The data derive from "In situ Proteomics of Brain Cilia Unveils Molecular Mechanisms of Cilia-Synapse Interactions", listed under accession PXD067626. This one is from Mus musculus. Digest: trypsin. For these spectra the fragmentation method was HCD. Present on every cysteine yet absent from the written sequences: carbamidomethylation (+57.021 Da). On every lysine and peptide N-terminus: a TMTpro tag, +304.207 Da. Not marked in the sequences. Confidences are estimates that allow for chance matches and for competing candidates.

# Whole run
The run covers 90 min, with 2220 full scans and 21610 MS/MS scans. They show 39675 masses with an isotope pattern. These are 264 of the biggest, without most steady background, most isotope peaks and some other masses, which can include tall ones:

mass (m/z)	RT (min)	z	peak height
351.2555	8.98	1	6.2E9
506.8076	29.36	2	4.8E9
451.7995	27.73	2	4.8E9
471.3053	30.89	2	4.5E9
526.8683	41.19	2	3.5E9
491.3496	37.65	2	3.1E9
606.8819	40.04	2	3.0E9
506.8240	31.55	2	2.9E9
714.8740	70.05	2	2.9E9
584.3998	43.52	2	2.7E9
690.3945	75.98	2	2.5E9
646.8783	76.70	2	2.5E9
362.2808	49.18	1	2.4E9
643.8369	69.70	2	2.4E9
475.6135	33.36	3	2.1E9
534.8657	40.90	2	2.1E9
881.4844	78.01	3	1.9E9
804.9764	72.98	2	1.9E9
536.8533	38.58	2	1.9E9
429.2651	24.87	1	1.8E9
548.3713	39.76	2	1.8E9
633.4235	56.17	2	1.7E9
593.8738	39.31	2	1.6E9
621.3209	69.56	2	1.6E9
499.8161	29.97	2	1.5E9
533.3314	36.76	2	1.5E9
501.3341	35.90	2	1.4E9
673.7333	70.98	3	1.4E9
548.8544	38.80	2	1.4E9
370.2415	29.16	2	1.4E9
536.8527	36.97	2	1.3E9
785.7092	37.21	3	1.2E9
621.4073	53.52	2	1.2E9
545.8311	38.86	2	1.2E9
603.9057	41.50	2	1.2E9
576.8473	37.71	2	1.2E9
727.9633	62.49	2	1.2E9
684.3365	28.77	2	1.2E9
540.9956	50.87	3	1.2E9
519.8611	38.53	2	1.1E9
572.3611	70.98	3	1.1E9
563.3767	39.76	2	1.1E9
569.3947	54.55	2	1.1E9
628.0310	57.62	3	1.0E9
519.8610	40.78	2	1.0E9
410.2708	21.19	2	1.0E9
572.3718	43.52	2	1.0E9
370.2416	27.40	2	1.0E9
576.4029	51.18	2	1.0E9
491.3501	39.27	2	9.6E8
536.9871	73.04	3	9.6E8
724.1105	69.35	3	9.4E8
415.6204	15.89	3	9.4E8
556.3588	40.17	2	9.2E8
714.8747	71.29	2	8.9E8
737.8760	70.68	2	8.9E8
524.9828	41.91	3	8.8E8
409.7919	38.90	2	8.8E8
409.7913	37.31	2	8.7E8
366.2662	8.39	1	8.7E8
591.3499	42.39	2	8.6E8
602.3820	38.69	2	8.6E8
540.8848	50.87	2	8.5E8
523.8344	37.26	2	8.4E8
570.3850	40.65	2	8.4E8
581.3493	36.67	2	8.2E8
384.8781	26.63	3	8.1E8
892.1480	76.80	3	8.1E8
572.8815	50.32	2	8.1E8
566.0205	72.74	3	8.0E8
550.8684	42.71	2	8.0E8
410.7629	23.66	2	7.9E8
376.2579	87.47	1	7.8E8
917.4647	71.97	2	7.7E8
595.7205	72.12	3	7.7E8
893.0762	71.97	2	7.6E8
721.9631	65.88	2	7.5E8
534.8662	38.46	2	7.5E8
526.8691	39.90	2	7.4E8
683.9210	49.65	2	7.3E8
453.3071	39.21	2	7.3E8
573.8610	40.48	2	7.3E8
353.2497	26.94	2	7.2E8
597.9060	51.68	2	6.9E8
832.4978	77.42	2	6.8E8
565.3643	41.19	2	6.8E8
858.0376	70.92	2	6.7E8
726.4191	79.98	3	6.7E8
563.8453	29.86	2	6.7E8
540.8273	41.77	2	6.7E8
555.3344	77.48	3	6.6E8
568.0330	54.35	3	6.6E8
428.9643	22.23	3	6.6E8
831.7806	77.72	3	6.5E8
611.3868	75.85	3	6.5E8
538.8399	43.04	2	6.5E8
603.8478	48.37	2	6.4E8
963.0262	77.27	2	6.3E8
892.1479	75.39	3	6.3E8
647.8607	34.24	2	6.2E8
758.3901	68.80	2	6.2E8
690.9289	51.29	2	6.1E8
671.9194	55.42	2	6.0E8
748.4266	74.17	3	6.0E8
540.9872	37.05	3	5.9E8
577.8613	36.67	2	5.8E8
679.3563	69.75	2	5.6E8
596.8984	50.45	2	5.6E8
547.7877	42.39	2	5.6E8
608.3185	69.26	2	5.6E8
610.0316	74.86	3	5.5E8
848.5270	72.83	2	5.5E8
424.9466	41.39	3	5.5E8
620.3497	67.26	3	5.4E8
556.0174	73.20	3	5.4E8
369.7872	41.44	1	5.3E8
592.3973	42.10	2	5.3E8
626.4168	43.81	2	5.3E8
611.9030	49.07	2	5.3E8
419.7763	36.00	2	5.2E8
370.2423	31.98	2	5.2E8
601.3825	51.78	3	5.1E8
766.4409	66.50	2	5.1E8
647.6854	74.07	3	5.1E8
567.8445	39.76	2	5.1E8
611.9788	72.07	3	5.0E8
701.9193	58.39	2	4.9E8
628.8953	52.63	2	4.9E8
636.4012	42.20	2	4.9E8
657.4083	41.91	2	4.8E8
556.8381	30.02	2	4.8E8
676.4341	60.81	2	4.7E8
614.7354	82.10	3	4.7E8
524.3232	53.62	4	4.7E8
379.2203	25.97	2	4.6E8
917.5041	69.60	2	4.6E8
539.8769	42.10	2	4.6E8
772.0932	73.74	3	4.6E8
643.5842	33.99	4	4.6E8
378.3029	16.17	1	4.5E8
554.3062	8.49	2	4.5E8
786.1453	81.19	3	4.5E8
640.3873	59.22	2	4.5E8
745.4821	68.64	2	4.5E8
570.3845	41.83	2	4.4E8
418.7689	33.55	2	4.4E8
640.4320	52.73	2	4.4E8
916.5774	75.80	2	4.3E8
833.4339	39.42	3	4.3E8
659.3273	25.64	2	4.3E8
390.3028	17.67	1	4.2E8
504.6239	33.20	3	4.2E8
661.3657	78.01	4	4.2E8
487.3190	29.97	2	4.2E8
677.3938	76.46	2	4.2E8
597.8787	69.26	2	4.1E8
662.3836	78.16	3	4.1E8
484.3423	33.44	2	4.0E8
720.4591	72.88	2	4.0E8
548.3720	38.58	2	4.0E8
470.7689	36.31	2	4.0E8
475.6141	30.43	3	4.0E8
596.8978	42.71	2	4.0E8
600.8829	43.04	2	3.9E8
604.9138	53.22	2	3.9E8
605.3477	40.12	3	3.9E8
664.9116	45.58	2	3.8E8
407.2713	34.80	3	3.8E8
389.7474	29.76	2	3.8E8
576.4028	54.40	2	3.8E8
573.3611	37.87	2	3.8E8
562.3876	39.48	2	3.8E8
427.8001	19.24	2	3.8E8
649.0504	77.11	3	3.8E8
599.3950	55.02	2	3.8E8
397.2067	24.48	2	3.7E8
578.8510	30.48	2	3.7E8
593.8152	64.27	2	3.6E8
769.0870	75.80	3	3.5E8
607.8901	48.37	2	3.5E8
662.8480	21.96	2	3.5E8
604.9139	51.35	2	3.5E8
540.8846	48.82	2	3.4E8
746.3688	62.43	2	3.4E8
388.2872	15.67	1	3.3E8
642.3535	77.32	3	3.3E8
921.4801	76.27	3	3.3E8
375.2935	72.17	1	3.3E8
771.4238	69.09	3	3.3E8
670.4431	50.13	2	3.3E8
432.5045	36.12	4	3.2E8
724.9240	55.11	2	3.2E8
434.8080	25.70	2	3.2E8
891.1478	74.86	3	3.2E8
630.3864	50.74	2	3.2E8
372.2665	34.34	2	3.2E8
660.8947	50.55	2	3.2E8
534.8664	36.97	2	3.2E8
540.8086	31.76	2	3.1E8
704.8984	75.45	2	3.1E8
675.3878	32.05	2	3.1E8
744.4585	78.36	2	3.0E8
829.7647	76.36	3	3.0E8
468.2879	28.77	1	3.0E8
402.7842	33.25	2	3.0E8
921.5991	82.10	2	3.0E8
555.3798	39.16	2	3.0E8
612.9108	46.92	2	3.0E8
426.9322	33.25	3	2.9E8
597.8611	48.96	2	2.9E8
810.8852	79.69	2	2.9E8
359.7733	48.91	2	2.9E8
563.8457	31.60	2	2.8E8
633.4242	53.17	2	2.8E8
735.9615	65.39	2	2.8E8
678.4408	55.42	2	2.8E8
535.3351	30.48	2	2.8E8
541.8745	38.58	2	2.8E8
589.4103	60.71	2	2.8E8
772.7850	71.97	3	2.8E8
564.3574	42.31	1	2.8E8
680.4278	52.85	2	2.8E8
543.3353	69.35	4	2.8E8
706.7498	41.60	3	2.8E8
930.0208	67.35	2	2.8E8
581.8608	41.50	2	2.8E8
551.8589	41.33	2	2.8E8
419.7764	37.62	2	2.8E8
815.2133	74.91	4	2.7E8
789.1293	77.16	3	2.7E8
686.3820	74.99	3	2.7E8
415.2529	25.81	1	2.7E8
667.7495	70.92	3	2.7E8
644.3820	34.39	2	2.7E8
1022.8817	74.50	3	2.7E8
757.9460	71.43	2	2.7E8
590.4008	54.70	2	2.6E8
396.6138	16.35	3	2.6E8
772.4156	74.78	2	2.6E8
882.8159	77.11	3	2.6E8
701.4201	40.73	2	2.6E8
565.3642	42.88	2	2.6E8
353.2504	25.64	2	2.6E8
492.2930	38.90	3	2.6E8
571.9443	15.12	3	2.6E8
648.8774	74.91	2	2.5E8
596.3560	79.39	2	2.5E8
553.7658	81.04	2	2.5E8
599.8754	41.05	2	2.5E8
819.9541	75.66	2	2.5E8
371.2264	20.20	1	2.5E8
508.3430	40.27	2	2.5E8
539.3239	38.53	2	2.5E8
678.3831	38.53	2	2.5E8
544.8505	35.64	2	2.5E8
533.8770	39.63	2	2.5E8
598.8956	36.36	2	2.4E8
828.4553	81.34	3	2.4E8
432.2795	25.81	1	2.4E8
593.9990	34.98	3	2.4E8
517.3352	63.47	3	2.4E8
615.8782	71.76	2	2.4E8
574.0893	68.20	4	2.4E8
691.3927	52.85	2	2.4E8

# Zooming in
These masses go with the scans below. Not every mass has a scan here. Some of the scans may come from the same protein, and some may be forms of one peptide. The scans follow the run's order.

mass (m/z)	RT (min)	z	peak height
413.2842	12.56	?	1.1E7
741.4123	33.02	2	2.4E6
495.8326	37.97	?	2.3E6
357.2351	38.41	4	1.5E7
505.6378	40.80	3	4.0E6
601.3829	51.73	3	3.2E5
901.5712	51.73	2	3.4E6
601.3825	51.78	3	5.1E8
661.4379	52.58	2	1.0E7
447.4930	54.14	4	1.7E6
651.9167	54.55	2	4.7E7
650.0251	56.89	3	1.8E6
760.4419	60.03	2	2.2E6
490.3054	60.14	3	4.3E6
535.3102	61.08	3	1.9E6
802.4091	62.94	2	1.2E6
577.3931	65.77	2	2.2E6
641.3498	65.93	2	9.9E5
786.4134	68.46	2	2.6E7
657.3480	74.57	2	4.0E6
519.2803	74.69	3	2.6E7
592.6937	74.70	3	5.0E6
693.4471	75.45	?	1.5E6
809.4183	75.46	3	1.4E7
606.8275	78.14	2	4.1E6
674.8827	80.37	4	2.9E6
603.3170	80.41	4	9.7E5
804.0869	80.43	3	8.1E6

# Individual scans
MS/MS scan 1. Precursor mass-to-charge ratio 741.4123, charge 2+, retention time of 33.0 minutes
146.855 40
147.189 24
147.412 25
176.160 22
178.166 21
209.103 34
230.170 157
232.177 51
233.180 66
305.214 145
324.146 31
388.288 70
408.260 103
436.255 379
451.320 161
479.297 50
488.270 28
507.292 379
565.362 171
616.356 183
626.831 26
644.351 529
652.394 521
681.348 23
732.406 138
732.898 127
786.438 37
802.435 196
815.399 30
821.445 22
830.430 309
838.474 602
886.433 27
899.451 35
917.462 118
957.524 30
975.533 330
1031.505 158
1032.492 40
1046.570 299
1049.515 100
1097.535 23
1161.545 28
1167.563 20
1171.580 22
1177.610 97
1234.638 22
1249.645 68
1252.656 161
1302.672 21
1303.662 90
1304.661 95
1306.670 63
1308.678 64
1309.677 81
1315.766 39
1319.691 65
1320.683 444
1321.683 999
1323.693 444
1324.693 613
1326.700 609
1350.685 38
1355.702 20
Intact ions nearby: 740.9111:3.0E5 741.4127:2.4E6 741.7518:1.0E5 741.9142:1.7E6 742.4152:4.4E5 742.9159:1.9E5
Peptide matches:
1. MAHWSNK 0.99
Matched peaks: 209.103: int AH, 305.214: whole tag, 324.146: int HW, 408.260: a1, 436.255: b1, 451.320: y1, 479.297: a2, 488.270: y5^2, 507.292: b2, 565.362: y2, 616.356: a3, 644.351: b3, 652.394: y3, 732.406: parent-H2O^2, 732.898: parent-NH3^2, 802.435: a4, 821.445: y4-NH3, 830.430: b4, 838.474: y4, 899.451: b5-H2O, 917.462: b5, 957.524: y5-H2O, 975.533: y5, 1031.505: b6, 1046.570: y6

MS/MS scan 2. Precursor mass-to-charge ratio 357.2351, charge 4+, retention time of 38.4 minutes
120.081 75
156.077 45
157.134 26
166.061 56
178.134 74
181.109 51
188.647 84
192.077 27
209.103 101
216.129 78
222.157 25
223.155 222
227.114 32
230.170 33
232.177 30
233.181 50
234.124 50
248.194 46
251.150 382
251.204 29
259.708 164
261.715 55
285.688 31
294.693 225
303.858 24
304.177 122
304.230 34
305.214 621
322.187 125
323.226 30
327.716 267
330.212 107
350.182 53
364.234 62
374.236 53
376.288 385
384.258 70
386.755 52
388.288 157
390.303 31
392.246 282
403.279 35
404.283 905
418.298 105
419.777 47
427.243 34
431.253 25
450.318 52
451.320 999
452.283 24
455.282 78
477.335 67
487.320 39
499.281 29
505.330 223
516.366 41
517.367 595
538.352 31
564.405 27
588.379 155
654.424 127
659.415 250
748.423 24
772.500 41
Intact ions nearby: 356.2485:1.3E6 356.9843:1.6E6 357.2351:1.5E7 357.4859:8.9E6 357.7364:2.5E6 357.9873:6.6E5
Peptide matches:
1. VLHLAHK 0.99
Matched peaks: 181.109: int AH-CO, 209.103: int AH, 223.155: int LH-CO, 251.150: int LH, 294.693: y2^2, 303.858: y5^3, 305.214: whole tag, 322.187: int HLA, 327.716: b3^2, 330.212: y3^2, 364.234: int LHL, 376.288: a1, 384.258: b4^2, 386.755: y4^2, 404.283: b1, 419.777: b5^2, 451.320: y1, 455.282: y5^2, 517.367: b2, 588.379: y2, 654.424: b3, 659.415: y3, 772.500: y4

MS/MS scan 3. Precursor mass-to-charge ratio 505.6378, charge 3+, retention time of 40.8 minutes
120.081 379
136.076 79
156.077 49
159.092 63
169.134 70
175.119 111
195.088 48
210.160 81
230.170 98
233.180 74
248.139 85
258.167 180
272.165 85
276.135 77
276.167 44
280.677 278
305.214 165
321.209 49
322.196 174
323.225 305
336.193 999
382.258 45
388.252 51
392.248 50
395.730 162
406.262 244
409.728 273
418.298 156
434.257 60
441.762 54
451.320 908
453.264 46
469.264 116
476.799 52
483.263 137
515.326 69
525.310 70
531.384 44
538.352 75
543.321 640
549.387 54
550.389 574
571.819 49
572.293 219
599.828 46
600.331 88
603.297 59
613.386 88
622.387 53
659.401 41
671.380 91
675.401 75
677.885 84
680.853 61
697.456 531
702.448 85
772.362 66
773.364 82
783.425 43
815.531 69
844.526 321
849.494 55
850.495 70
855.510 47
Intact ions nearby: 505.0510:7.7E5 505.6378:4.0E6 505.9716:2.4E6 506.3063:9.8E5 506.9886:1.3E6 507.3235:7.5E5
Peptide matches:
1. THQFFVK 0.99
Matched peaks: 120.081: immonium F, 248.139: int QF-CO, 272.165: b2^2, 276.135: int QF, 305.214: whole tag, 336.193: b3^2, 406.262: b1, 409.728: b4^2, 451.320: y1, 483.263: b5^2, 515.326: a2, 525.310: b2-H2O, 543.321: b2, 550.389: y2, 671.380: b3, 697.456: y3, 844.526: y4

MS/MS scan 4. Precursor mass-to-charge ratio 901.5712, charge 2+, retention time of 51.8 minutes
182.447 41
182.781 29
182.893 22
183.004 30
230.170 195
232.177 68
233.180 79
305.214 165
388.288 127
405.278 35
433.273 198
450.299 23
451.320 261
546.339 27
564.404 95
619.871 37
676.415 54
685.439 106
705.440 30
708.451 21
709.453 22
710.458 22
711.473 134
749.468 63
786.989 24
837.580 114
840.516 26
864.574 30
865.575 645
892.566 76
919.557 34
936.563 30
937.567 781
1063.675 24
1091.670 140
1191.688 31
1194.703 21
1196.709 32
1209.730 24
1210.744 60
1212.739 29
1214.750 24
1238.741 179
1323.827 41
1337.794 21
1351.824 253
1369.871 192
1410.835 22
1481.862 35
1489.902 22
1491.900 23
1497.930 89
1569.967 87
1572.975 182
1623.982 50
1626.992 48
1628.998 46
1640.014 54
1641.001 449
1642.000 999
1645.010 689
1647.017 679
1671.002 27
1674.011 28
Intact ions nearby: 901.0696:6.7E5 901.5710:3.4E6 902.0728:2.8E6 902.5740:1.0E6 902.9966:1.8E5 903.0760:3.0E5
Peptide matches:
1. QKPEFLK 0.99
Matched peaks: 305.214: whole tag, 405.278: a1, 433.273: b1, 451.320: y1, 546.339: b4^2, 564.404: y2, 619.871: b5^2, 676.415: b6^2, 685.439: y6^2, 711.473: y3, 837.580: a2, 840.516: y4, 865.575: b2, 892.566: parent-H2O^2, 919.557: y5-H2O, 937.567: y5, 1063.675: a4, 1091.670: b4, 1210.744: a5, 1238.741: b5, 1323.827: a6, 1351.824: b6, 1369.871: y6

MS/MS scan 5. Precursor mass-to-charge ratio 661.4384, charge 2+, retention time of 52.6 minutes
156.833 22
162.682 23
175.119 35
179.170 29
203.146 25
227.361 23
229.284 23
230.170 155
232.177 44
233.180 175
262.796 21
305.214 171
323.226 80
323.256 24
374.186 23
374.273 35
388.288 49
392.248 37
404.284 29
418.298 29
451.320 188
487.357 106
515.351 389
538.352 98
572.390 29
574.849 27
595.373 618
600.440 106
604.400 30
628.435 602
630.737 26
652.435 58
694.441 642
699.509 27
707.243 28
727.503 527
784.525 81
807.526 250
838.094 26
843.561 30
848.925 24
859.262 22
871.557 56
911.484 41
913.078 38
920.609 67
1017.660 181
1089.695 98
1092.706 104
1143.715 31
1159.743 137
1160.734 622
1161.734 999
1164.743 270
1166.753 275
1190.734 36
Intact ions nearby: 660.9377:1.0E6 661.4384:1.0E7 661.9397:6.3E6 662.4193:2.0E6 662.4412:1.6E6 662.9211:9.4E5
Peptide matches:
1. PLIVGSK 0.99
Matched peaks: 305.214: whole tag, 374.273: a1, 451.320: y1, 487.357: a2, 515.351: b2, 538.352: y2, 595.373: y3, 600.440: a3, 628.435: b3, 652.435: parent-H2O^2, 694.441: y4, 699.509: a4, 727.503: b4, 784.525: b5, 807.526: y5, 843.561: a6, 871.557: b6, 920.609: y6

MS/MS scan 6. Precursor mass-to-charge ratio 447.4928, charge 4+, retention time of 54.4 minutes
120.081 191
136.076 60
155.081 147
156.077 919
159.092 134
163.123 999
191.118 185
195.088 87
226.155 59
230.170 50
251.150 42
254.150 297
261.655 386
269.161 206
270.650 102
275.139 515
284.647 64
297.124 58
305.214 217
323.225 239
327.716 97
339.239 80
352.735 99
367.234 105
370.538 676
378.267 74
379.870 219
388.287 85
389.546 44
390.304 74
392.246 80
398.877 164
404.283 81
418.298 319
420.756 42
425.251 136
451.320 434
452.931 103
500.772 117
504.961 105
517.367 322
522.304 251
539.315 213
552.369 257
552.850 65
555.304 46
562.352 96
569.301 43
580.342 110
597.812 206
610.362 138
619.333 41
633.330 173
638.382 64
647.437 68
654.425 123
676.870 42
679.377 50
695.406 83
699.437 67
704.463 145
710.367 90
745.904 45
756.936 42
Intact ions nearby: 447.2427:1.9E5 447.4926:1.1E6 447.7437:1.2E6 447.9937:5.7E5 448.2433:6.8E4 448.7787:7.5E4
Peptide matches:
1. LVHWCHGAPGVIH 0.99
Matched peaks: 156.077: y1, 159.092: immonium W, 251.150: y2-H2O, 254.150: int PGV, 261.655: y5^2, 269.161: y2, 305.214: whole tag, 327.716: b3^2, 367.234: int PGVI, 379.870: b6^3, 390.304: a1, 398.877: b7^3, 418.298: b1, 420.756: b4^2, 425.251: y4, 500.772: b5^2, 517.367: b2, 522.304: y5, 569.301: b6^2, 597.812: b7^2, 633.330: b8^2, 654.425: b3, 710.367: b10^2

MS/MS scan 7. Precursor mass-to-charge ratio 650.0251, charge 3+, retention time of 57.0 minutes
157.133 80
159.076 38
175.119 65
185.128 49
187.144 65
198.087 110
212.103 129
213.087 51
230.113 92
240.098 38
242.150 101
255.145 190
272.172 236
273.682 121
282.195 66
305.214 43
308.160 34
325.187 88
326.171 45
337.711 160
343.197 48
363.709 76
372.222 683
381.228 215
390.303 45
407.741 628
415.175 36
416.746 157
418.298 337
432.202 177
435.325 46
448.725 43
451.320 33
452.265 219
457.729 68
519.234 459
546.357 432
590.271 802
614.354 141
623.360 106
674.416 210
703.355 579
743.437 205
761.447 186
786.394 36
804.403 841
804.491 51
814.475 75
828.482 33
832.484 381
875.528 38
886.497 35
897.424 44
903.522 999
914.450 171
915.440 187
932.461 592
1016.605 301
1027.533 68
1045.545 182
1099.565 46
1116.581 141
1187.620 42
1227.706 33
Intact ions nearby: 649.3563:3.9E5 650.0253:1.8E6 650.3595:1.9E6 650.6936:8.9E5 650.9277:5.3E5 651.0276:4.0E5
Peptide matches:
1. LQQSAALQTLASCPR 0.99
Matched peaks: 157.133: int AL-CO, 159.076: int SA, 175.119: y1, 185.128: int AL, 212.103: int QT-H2O, 230.113: int QT, 242.150: int LQ, 255.145: y2-NH3, 272.172: y2, 305.214: whole tag, 325.187: int LQT-H2O, 343.197: int LQT, 390.303: a1, 415.175: y3-NH3, 418.298: b1, 432.202: y3, 457.729: y8-H2O^2, 519.234: y4, 546.357: b2, 590.271: y5, 674.416: b3, 703.355: y6, 743.437: b4-H2O, 761.447: b4, 786.394: y7-H2O, 804.403: y7, 804.491: a5, 814.475: b5-H2O, 832.484: b5, 875.528: a6, 886.497: b6-NH3, 903.522: b6, 914.450: y8-H2O, 915.440: y8-NH3, 932.461: y8, 1016.605: b7, 1027.533: y9-H2O, 1045.545: y9, 1099.565: y10-NH3, 1116.581: y10, 1187.620: y11, 1227.706: b9-H2O

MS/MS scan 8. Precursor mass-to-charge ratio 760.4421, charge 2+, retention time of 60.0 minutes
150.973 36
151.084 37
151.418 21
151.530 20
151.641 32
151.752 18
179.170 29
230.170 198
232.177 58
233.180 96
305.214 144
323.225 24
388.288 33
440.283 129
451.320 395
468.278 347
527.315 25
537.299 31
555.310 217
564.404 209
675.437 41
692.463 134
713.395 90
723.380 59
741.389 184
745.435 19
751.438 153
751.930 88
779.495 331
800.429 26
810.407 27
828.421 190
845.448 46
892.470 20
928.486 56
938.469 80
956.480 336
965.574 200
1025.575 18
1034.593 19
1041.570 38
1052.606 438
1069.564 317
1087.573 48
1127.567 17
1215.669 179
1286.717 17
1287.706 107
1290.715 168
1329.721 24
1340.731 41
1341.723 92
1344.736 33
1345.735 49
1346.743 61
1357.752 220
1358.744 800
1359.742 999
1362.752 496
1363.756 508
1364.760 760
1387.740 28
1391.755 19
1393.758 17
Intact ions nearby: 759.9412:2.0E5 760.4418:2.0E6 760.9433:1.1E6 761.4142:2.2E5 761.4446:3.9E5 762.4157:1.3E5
Peptide matches:
1. YSWSQLK 0.99
Matched peaks: 305.214: whole tag, 440.283: a1, 451.320: y1, 468.278: b1, 527.315: a2, 537.299: b2-H2O, 555.310: b2, 564.404: y2, 675.437: y3-NH3, 692.463: y3, 713.395: a3, 723.380: b3-H2O, 741.389: b3, 751.438: parent-H2O^2, 751.930: parent-NH3^2, 779.495: y4, 800.429: a4, 810.407: b4-H2O, 828.421: b4, 928.486: a5, 938.469: b5-H2O, 956.480: b5, 965.574: y5, 1034.593: y6-H2O, 1041.570: a6, 1052.606: y6, 1069.564: b6

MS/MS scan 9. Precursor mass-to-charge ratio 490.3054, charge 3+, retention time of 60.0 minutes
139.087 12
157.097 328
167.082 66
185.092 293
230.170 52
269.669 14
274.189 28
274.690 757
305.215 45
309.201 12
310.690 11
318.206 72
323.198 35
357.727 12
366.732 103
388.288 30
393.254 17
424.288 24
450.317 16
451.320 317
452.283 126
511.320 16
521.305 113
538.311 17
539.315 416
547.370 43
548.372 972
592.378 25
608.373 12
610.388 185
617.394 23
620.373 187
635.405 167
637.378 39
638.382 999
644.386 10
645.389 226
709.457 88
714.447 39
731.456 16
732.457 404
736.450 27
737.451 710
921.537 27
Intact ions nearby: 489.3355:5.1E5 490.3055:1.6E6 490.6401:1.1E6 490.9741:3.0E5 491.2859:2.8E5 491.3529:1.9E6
Peptide matches:
1. FSVVPSPK 0.99
Matched peaks: 157.097: int PS-CO, 167.082: int PS-H2O, 185.092: int PS, 274.690: y2^2, 305.215: whole tag, 309.201: y3-H2O^2, 318.206: y3^2, 357.727: y4-H2O^2, 366.732: y4^2, 424.288: a1, 451.320: y1, 452.283: b1, 511.320: a2, 521.305: b2-H2O, 539.315: b2, 548.372: y2, 610.388: a3, 617.394: y3-H2O, 620.373: b3-H2O, 635.405: y3, 638.382: b3, 709.457: a4, 714.447: y4-H2O, 732.457: y4, 737.451: b4, 921.537: b6

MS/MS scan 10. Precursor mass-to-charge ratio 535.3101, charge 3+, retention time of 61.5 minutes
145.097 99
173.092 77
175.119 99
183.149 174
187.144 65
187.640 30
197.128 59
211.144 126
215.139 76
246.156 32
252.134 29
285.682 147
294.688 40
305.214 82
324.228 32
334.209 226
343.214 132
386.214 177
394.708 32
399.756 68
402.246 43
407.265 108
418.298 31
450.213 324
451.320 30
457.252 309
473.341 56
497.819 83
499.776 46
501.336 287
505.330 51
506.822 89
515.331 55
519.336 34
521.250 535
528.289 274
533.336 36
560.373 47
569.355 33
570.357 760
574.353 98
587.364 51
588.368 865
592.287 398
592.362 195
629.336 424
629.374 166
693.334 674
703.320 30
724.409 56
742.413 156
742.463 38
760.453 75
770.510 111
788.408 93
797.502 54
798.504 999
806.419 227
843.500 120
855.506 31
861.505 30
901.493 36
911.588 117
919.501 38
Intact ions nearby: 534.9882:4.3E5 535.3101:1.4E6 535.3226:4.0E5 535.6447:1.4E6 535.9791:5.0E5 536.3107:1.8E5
Peptide matches:
1. PVSPLLTAAGM(ox)AR 0.99
Matched peaks: 145.097: int TA-CO, 173.092: int TA, 175.119: y1, 183.149: int PL-CO, 187.144: int LT-CO, 197.128: int LT-H2O, 211.144: int PL, 215.139: int LT, 246.156: y2, 305.214: whole tag, 324.228: int PLL, 386.214: y4-CH4SO, 394.708: y8-H2O^2, 450.213: y4, 457.252: y5-CH4SO, 473.341: a2, 499.776: y10-H2O^2, 501.336: b2, 521.250: y5, 528.289: y6-CH4SO, 560.373: a3, 570.357: b3-H2O, 588.368: b3, 592.287: y6, 629.336: y7-CH4SO, 693.334: y7, 770.510: a5, 788.408: y8-H2O, 798.504: b5, 806.419: y8, 855.506: y9-CH4SO, 901.493: y9-H2O, 911.588: b6, 919.501: y9

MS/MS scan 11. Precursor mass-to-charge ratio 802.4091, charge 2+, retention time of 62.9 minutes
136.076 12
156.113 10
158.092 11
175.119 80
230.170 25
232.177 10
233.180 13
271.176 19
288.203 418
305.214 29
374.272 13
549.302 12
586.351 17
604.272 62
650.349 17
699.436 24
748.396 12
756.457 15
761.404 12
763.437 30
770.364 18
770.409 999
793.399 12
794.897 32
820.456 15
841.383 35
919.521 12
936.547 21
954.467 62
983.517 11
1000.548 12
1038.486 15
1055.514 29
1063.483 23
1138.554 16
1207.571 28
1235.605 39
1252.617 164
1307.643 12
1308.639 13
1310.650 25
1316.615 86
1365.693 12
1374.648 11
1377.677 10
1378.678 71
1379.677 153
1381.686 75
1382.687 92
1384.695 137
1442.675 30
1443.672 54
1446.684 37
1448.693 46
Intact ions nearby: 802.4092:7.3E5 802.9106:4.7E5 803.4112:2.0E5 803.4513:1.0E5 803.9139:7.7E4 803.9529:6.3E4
Peptide matches:
1. PM(ox)TLGYW(diox)DIR 0.65
2. P(ox)MTLGYW(diox)DIR 0.25
The site of the modification is ambiguous.
Matched peaks, taking the likeliest candidate: 136.076: immonium Y, 158.092: y1-NH3, 175.119: y1, 271.176: y2-NH3, 288.203: y2, 305.214: whole tag, 374.272: a1, 549.302: b2, 586.351: b3-CH4SO, 604.272: y4-NH3, 650.349: b3, 699.436: b4-CH4SO, 756.457: b5-CH4SO, 763.437: b4, 770.409: parent-CH4SO^2, 793.399: parent-H2O^2, 820.456: b5, 841.383: y6, 919.521: b6-CH4SO, 954.467: y7, 983.517: b6, 1038.486: y8-NH3, 1055.514: y8, 1138.554: y9-CH4SO, 1252.617: b8-CH4SO, 1316.615: b8, 1365.693: b9-CH4SO

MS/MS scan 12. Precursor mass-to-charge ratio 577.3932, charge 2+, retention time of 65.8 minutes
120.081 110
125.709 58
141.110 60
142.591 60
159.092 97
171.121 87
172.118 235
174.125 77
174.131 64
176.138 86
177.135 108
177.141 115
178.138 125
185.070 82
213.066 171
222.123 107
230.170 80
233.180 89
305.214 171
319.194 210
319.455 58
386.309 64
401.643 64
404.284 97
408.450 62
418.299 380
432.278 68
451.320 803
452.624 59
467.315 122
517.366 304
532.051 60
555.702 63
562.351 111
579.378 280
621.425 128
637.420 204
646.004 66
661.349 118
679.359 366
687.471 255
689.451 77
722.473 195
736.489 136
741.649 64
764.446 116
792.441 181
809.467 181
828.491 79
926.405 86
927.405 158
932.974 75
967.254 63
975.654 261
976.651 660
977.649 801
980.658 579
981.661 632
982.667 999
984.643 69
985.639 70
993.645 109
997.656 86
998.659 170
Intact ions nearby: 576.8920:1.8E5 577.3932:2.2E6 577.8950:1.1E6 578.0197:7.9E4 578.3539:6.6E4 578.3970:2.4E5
Peptide matches: no confident match

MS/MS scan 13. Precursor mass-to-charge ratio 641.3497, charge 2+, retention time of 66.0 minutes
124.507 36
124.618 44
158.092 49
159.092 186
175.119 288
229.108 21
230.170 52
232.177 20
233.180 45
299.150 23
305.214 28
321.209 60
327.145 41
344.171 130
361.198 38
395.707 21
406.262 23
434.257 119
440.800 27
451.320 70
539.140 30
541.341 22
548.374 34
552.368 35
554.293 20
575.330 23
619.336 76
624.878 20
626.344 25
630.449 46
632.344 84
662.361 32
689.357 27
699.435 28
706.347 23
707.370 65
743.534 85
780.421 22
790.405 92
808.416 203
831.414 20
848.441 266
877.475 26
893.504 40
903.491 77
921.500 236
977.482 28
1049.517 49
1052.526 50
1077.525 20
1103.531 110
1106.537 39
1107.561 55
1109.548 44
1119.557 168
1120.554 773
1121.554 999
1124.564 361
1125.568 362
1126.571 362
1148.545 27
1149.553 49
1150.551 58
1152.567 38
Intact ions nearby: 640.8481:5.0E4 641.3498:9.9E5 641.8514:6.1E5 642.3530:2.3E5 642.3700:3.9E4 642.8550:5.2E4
Peptide matches:
1. EWSTIWR 0.99
Matched peaks: 158.092: y1-NH3, 159.092: immonium W, 175.119: y1, 305.214: whole tag, 344.171: y2-NH3, 361.198: y2, 406.262: a1, 434.257: b1, 575.330: y4, 632.344: parent-H2O^2, 662.361: y5, 689.357: b3-H2O, 707.370: b3, 780.421: a4, 790.405: b4-H2O, 808.416: b4, 831.414: y6-NH3, 848.441: y6, 893.504: a5, 903.491: b5-H2O, 921.500: b5

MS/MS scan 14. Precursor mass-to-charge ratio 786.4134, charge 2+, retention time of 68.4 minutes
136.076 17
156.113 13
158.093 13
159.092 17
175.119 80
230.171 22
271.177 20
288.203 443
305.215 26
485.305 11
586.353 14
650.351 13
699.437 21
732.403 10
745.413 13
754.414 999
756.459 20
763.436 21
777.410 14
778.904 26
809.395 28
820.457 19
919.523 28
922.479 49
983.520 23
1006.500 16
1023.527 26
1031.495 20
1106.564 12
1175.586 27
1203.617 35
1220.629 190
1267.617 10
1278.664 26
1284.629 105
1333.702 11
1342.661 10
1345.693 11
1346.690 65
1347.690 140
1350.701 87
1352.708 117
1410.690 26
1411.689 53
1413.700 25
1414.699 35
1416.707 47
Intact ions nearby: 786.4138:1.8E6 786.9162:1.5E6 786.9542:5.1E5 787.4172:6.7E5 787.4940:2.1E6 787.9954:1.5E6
Peptide matches:
1. PM(ox)TLGYWDIR 0.99
Matched peaks: 136.076: immonium Y, 158.093: y1-NH3, 159.092: immonium W, 175.119: y1, 271.177: y2-NH3, 288.203: y2, 305.215: whole tag, 485.305: b2-CH4SO, 586.353: b3-CH4SO, 650.351: b3, 699.437: b4-CH4SO, 754.414: parent-CH4SO^2, 756.459: b5-CH4SO, 763.436: b4, 777.410: parent-H2O^2, 809.395: y6, 820.457: b5, 919.523: b6-CH4SO, 922.479: y7, 983.520: b6, 1006.500: y8-NH3, 1023.527: y8, 1106.564: y9-CH4SO, 1220.629: b8-CH4SO, 1284.629: b8

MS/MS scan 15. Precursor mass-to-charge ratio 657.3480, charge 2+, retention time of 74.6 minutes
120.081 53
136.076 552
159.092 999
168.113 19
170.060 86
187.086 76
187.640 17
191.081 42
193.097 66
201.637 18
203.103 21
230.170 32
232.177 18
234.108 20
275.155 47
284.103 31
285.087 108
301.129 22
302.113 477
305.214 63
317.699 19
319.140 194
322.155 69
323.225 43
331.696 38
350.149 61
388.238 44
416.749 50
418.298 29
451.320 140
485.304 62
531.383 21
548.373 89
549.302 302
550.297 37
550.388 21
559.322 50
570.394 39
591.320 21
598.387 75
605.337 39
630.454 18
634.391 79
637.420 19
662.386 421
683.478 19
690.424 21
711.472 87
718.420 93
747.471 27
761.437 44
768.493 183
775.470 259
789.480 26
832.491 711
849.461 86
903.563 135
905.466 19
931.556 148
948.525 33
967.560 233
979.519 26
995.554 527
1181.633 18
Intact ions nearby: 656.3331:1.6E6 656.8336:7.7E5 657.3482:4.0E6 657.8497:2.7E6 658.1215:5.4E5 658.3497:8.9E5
Peptide matches:
1. PM(ox)ILGYWN 0.85
2. P(ox)MILGYWN 0.15
The site of the modification is ambiguous.
Matched peaks, taking the likeliest candidate: 136.076: immonium Y, 159.092: immonium W, 301.129: y2-H2O, 302.113: y2-NH3, 305.214: whole tag, 319.140: y2, 322.155: int YW-CO, 350.149: int YW, 485.304: b2-CH4SO, 549.302: b2, 598.387: b3-CH4SO, 634.391: a3, 662.386: b3, 711.472: b4-CH4SO, 747.471: a4, 768.493: b5-CH4SO, 775.470: b4, 832.491: b5, 931.556: b6-CH4SO, 967.560: a6, 995.554: b6, 1181.633: b7

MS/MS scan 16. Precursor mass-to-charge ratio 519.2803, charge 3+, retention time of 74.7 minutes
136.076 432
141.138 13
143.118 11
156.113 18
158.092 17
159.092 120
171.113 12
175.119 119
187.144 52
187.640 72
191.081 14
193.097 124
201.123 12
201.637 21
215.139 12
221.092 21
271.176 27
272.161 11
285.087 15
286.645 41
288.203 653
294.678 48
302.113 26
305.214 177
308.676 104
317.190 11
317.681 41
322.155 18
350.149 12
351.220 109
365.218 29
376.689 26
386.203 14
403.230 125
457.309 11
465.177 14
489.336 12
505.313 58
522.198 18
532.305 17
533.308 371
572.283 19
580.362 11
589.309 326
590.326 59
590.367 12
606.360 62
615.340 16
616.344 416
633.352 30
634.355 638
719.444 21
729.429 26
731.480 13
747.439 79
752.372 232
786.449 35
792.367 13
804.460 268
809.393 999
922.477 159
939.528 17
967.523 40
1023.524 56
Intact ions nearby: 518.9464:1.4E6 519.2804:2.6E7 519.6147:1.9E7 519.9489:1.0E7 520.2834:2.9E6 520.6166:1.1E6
Compared with scan 14, this peptide measures about 15.99 Da lighter. Shared peaks include that scan's y1, y2, y6, y7 and y8. Moved by the same mass: that scan's b3 to 634.355, b4 to 747.439, b5 to 804.460, b6 to 967.523.
Peptide matches:
1. PMTLGYWDIR 0.99
Matched peaks: 136.076: immonium Y, 143.118: int LG-CO, 158.092: y1-NH3, 159.092: immonium W, 171.113: int LG, 175.119: y1, 187.144: int TL-CO, 193.097: int GY-CO, 215.139: int TL, 221.092: int GY, 271.176: y2-NH3, 272.161: int TLG, 286.645: y4-NH3^2, 288.203: y2, 302.113: int WD, 305.214: whole tag, 322.155: int YW-CO, 350.149: int YW, 376.689: y5^2, 386.203: y3-NH3, 403.230: y3, 465.177: int YWD, 505.313: a2, 522.198: int GYWD, 533.308: b2, 572.283: y4-NH3, 589.309: y4, 606.360: a3, 616.344: b3-H2O, 634.355: b3, 719.444: a4, 729.429: b4-H2O, 747.439: b4, 752.372: y5, 786.449: b5-H2O, 792.367: y6-NH3, 804.460: b5, 809.393: y6, 922.477: y7, 939.528: a6, 967.523: b6, 1023.524: y8

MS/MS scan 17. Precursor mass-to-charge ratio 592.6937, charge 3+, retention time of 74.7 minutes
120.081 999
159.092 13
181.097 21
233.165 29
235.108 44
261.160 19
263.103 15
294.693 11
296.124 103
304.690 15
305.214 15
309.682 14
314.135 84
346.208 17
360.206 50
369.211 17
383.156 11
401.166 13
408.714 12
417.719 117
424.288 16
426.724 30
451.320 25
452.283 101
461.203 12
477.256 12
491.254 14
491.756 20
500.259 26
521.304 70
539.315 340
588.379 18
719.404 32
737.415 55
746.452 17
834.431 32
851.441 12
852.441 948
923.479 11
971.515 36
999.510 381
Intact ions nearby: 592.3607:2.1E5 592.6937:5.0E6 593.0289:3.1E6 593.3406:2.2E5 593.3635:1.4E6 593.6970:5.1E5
Peptide matches:
1. WVGVLSELHK 0.90
Matched peaks: 159.092: immonium W, 294.693: y2^2, 305.214: whole tag, 451.320: y1, 588.379: y2, 746.452: b4

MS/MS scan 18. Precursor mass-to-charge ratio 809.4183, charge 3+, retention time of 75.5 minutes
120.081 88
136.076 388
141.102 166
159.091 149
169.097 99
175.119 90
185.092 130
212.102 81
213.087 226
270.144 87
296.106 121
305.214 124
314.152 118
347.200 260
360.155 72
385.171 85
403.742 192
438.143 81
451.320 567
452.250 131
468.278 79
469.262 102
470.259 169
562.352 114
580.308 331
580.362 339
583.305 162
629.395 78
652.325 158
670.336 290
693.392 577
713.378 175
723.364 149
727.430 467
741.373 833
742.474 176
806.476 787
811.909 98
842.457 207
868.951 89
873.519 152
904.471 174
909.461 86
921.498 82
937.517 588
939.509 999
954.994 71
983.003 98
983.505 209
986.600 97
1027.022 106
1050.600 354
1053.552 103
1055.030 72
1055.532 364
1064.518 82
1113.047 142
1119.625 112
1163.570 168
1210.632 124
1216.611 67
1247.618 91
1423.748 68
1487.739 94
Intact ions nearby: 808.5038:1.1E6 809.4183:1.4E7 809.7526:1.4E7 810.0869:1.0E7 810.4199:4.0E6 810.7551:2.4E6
Peptide matches:
1. M(ox)QLIMLCYNPDFEK 0.99
Matched peaks: 120.081: immonium F, 136.076: immonium Y, 185.092: int PD-CO, 212.102: int NP, 213.087: int PD, 305.214: whole tag, 360.155: int PDF, 438.143: int CYN, 451.320: y1, 452.250: b1, 470.259: y5^2, 562.352: y2-H2O, 580.308: b2, 580.362: y2, 629.395: b3-CH4SO, 693.392: b3, 727.430: y3, 742.474: b4-CH4SO, 806.476: b4, 842.457: y4, 873.519: b5-CH4SO, 921.498: y5-H2O, 937.517: b5, 939.509: y5, 986.600: b6-CH4SO, 1050.600: b6, 1053.552: y6, 1210.632: b7, 1216.611: y7, 1487.739: b9

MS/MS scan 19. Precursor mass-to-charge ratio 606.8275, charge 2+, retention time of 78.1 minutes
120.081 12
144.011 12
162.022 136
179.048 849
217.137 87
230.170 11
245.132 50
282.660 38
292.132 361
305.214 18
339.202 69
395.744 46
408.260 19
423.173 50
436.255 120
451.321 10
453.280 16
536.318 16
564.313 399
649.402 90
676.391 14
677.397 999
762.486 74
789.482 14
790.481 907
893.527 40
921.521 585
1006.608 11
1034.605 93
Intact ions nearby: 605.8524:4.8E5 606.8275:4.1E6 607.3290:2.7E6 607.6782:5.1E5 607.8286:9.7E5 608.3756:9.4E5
Peptide matches:
1. MQLIMLC 0.99
Matched peaks: 179.048: y1, 217.137: int IM-CO, 245.132: int IM, 292.132: y2, 305.214: whole tag, 408.260: a1, 423.173: y3, 436.255: b1, 536.318: a2, 564.313: b2, 649.402: a3, 677.397: b3, 762.486: a4, 790.481: b4, 893.527: a5, 921.521: b5, 1006.608: a6, 1034.605: b6

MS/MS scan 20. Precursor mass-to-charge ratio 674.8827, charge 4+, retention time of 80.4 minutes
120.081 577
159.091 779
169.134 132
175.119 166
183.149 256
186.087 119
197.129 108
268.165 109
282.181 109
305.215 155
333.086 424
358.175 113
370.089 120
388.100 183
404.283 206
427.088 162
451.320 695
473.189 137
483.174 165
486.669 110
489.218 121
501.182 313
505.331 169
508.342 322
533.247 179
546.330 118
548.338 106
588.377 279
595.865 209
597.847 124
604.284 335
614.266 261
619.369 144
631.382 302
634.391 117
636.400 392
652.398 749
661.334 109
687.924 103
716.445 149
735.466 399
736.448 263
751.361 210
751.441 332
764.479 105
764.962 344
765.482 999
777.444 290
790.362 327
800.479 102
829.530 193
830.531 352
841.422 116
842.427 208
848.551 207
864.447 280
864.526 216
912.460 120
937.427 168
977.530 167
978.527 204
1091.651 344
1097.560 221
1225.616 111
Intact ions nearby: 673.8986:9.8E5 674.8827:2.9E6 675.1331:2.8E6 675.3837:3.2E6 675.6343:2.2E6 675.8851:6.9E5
Peptide matches:
1. VTFLCGDAGPLAVGAVIYHK 0.99
Matched peaks: 120.081: immonium F, 268.165: int GPL, 282.181: int PLA, 305.215: whole tag, 333.086: int CGD, 404.283: b1, 451.320: y1, 505.331: b2, 546.330: y7^2, 588.377: y2, 595.865: y8^2, 631.382: y9^2, 634.391: b3-H2O, 652.398: b3, 687.924: y10^2, 736.448: y11^2, 751.441: y3, 764.962: y12^2, 765.482: b4, 800.479: y13^2, 864.526: y4, 1091.651: y7, 1097.560: b7, 1225.616: b9

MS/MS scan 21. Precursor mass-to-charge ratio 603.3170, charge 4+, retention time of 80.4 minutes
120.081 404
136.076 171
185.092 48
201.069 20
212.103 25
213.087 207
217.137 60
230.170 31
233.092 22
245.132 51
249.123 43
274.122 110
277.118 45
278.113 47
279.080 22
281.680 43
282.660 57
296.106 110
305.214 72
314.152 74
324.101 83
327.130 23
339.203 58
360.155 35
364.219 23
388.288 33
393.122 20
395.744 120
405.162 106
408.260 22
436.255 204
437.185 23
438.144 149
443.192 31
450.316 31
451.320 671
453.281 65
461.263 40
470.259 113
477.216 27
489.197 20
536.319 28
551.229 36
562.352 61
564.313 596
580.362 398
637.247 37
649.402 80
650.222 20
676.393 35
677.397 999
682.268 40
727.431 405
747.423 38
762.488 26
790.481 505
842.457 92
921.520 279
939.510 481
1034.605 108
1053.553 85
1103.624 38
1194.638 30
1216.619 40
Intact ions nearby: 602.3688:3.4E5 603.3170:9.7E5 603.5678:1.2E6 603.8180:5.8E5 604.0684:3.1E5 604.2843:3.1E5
Against scan 18, the neutral mass is about 15.99 Da lighter. Recurring here: scan 18's y1, y2, y3, y4, y5, y5^2, y6 and y7. Shifted by that mass: that scan's b1 to 436.255, b2 to 564.313, b3 to 677.397, b4 to 790.481, b5 to 921.520.
Peptide matches:
1. MQLIMLCYNPDFEK 0.99
Matched peaks: 120.081: immonium F, 136.076: immonium Y, 185.092: int PD-CO, 212.103: int NP, 213.087: int PD, 217.137: int IM-CO, 245.132: int IM, 249.123: int FE-CO, 274.122: int LC, 277.118: int FE, 278.113: int YN, 281.680: y2-H2O^2, 296.106: int CY-CO, 305.214: whole tag, 324.101: int CY, 327.130: int NPD, 360.155: int PDF, 364.219: y3^2, 405.162: int MLC, 408.260: a1, 436.255: b1, 437.185: int LCY, 438.144: int CYN, 451.320: y1, 470.259: y5^2, 489.197: int PDFE, 536.319: a2, 551.229: int LCYN, 562.352: y2-H2O, 564.313: b2, 580.362: y2, 649.402: a3, 677.397: b3, 727.431: y3, 762.488: a4, 790.481: b4, 842.457: y4, 921.520: b5, 939.510: y5, 1034.605: b6, 1053.553: y6, 1194.638: b7, 1216.619: y7

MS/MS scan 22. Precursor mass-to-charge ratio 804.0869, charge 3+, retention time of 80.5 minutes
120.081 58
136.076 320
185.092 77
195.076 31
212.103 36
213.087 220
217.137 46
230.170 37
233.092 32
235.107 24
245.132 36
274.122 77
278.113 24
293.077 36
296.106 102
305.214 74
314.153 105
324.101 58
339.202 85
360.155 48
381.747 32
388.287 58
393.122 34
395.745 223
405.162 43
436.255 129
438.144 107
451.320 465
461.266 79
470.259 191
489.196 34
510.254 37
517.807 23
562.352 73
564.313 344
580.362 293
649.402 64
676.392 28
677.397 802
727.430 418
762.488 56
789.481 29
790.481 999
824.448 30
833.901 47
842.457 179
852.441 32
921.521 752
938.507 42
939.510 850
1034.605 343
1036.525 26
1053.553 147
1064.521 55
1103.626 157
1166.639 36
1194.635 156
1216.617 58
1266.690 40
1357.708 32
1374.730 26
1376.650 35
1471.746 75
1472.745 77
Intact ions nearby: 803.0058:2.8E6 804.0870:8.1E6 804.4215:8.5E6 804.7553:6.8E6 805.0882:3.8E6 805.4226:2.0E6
The same neutral mass as scan 21, in a different charge state and at about the same time. Recurring here: that scan's y1, y2, y3, y4, y5, y5^2, y6 and y7.
Peptide matches:
1. MQLIMLCYNPDFEK 0.99
Matched peaks: 120.081: immonium F, 136.076: immonium Y, 185.092: int PD-CO, 212.103: int NP, 213.087: int PD, 217.137: int IM-CO, 245.132: int IM, 274.122: int LC, 278.113: int YN, 296.106: int CY-CO, 305.214: whole tag, 324.101: int CY, 360.155: int PDF, 405.162: int MLC, 436.255: b1, 438.144: int CYN, 451.320: y1, 470.259: y5^2, 489.196: int PDFE, 562.352: y2-H2O, 564.313: b2, 580.362: y2, 649.402: a3, 677.397: b3, 727.430: y3, 762.488: a4, 790.481: b4, 824.448: y4-H2O, 842.457: y4, 921.521: b5, 939.510: y5, 1034.605: b6, 1036.525: y6-NH3, 1053.553: y6, 1166.639: a7, 1194.635: b7, 1216.617: y7, 1357.708: b8, 1376.650: y8, 1471.746: b9, 1472.745: b9 isotope

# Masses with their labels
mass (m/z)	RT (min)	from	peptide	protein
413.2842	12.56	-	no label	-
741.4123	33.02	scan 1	MAHWSNK	Gstm1
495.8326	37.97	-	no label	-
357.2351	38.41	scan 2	VLHLAHK	Rabggta
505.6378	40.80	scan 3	THQFFVK	Cdc42bpa
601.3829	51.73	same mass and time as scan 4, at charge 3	QKPEFLK	Gstm1 (or a close relative)
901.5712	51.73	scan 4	QKPEFLK	Gstm1 (or a close relative)
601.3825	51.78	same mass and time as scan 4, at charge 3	QKPEFLK	Gstm1 (or a close relative)
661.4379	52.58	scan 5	PLIVGSK	Rabggta
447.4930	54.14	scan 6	LVHWCHGAPGVIH	Lancl2
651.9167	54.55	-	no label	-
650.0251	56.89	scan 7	LQQSAALQTLASCPR	Rabggta
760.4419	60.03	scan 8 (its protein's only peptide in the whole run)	YSWSQLK	Dpp8 (rests on one peptide)
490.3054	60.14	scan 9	FSVVPSPK	Tubb5 (or a close relative)
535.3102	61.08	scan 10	PVSPLLTAAGM(ox)AR	Ckmt1
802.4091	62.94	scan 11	PM(ox)TLGYW(diox)DIR (site uncertain)	a variant or close relative of Gstm1
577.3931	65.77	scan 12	no label	-
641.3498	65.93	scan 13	EWSTIWR	Dock1
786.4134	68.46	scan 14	PM(ox)TLGYWDIR	a variant or close relative of Gstm1
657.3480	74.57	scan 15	PM(ox)ILGYWN (site uncertain)	Gstm1
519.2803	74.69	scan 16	PMTLGYWDIR	a variant or close relative of Gstm1
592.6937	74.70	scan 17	WVGVLSELHK	Cdc42bpa
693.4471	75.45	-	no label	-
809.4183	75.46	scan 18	M(ox)QLIMLCYNPDFEK	Gstm1
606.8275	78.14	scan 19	MQLIMLC	Gstm1
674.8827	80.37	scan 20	VTFLCGDAGPLAVGAVIYHK	Lancl2
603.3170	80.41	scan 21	MQLIMLCYNPDFEK	Gstm1
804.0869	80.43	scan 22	MQLIMLCYNPDFEK	Gstm1

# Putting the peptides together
- Scans 1, 4, 11, 14, 15, 16, 18, 19, 21 and 22: 6 peptides of Glutathione S-transferase Mu 1 (Gstm1, P10649) or of its close relatives.
- Scans 2, 5 and 7: 3 peptides of Geranylgeranyl transferase type-2 subunit alpha (Rabggta, Q9JHK4). These scans cover residues 264-270, 445-451 and 520-534 of its 567 residues.
- Scans 3 and 17: 2 peptides of Serine/threonine-protein kinase MRCK alpha (Cdc42bpa, Q3UU96). These scans cover residues 999-1005 and 1179-1188 of its 1719 residues.
- Scans 6 and 20: 2 peptides of LanC-like protein 2 (Lancl2, Q9JJK2). These scans cover residues 145-164 and 317-329 of its 450 residues.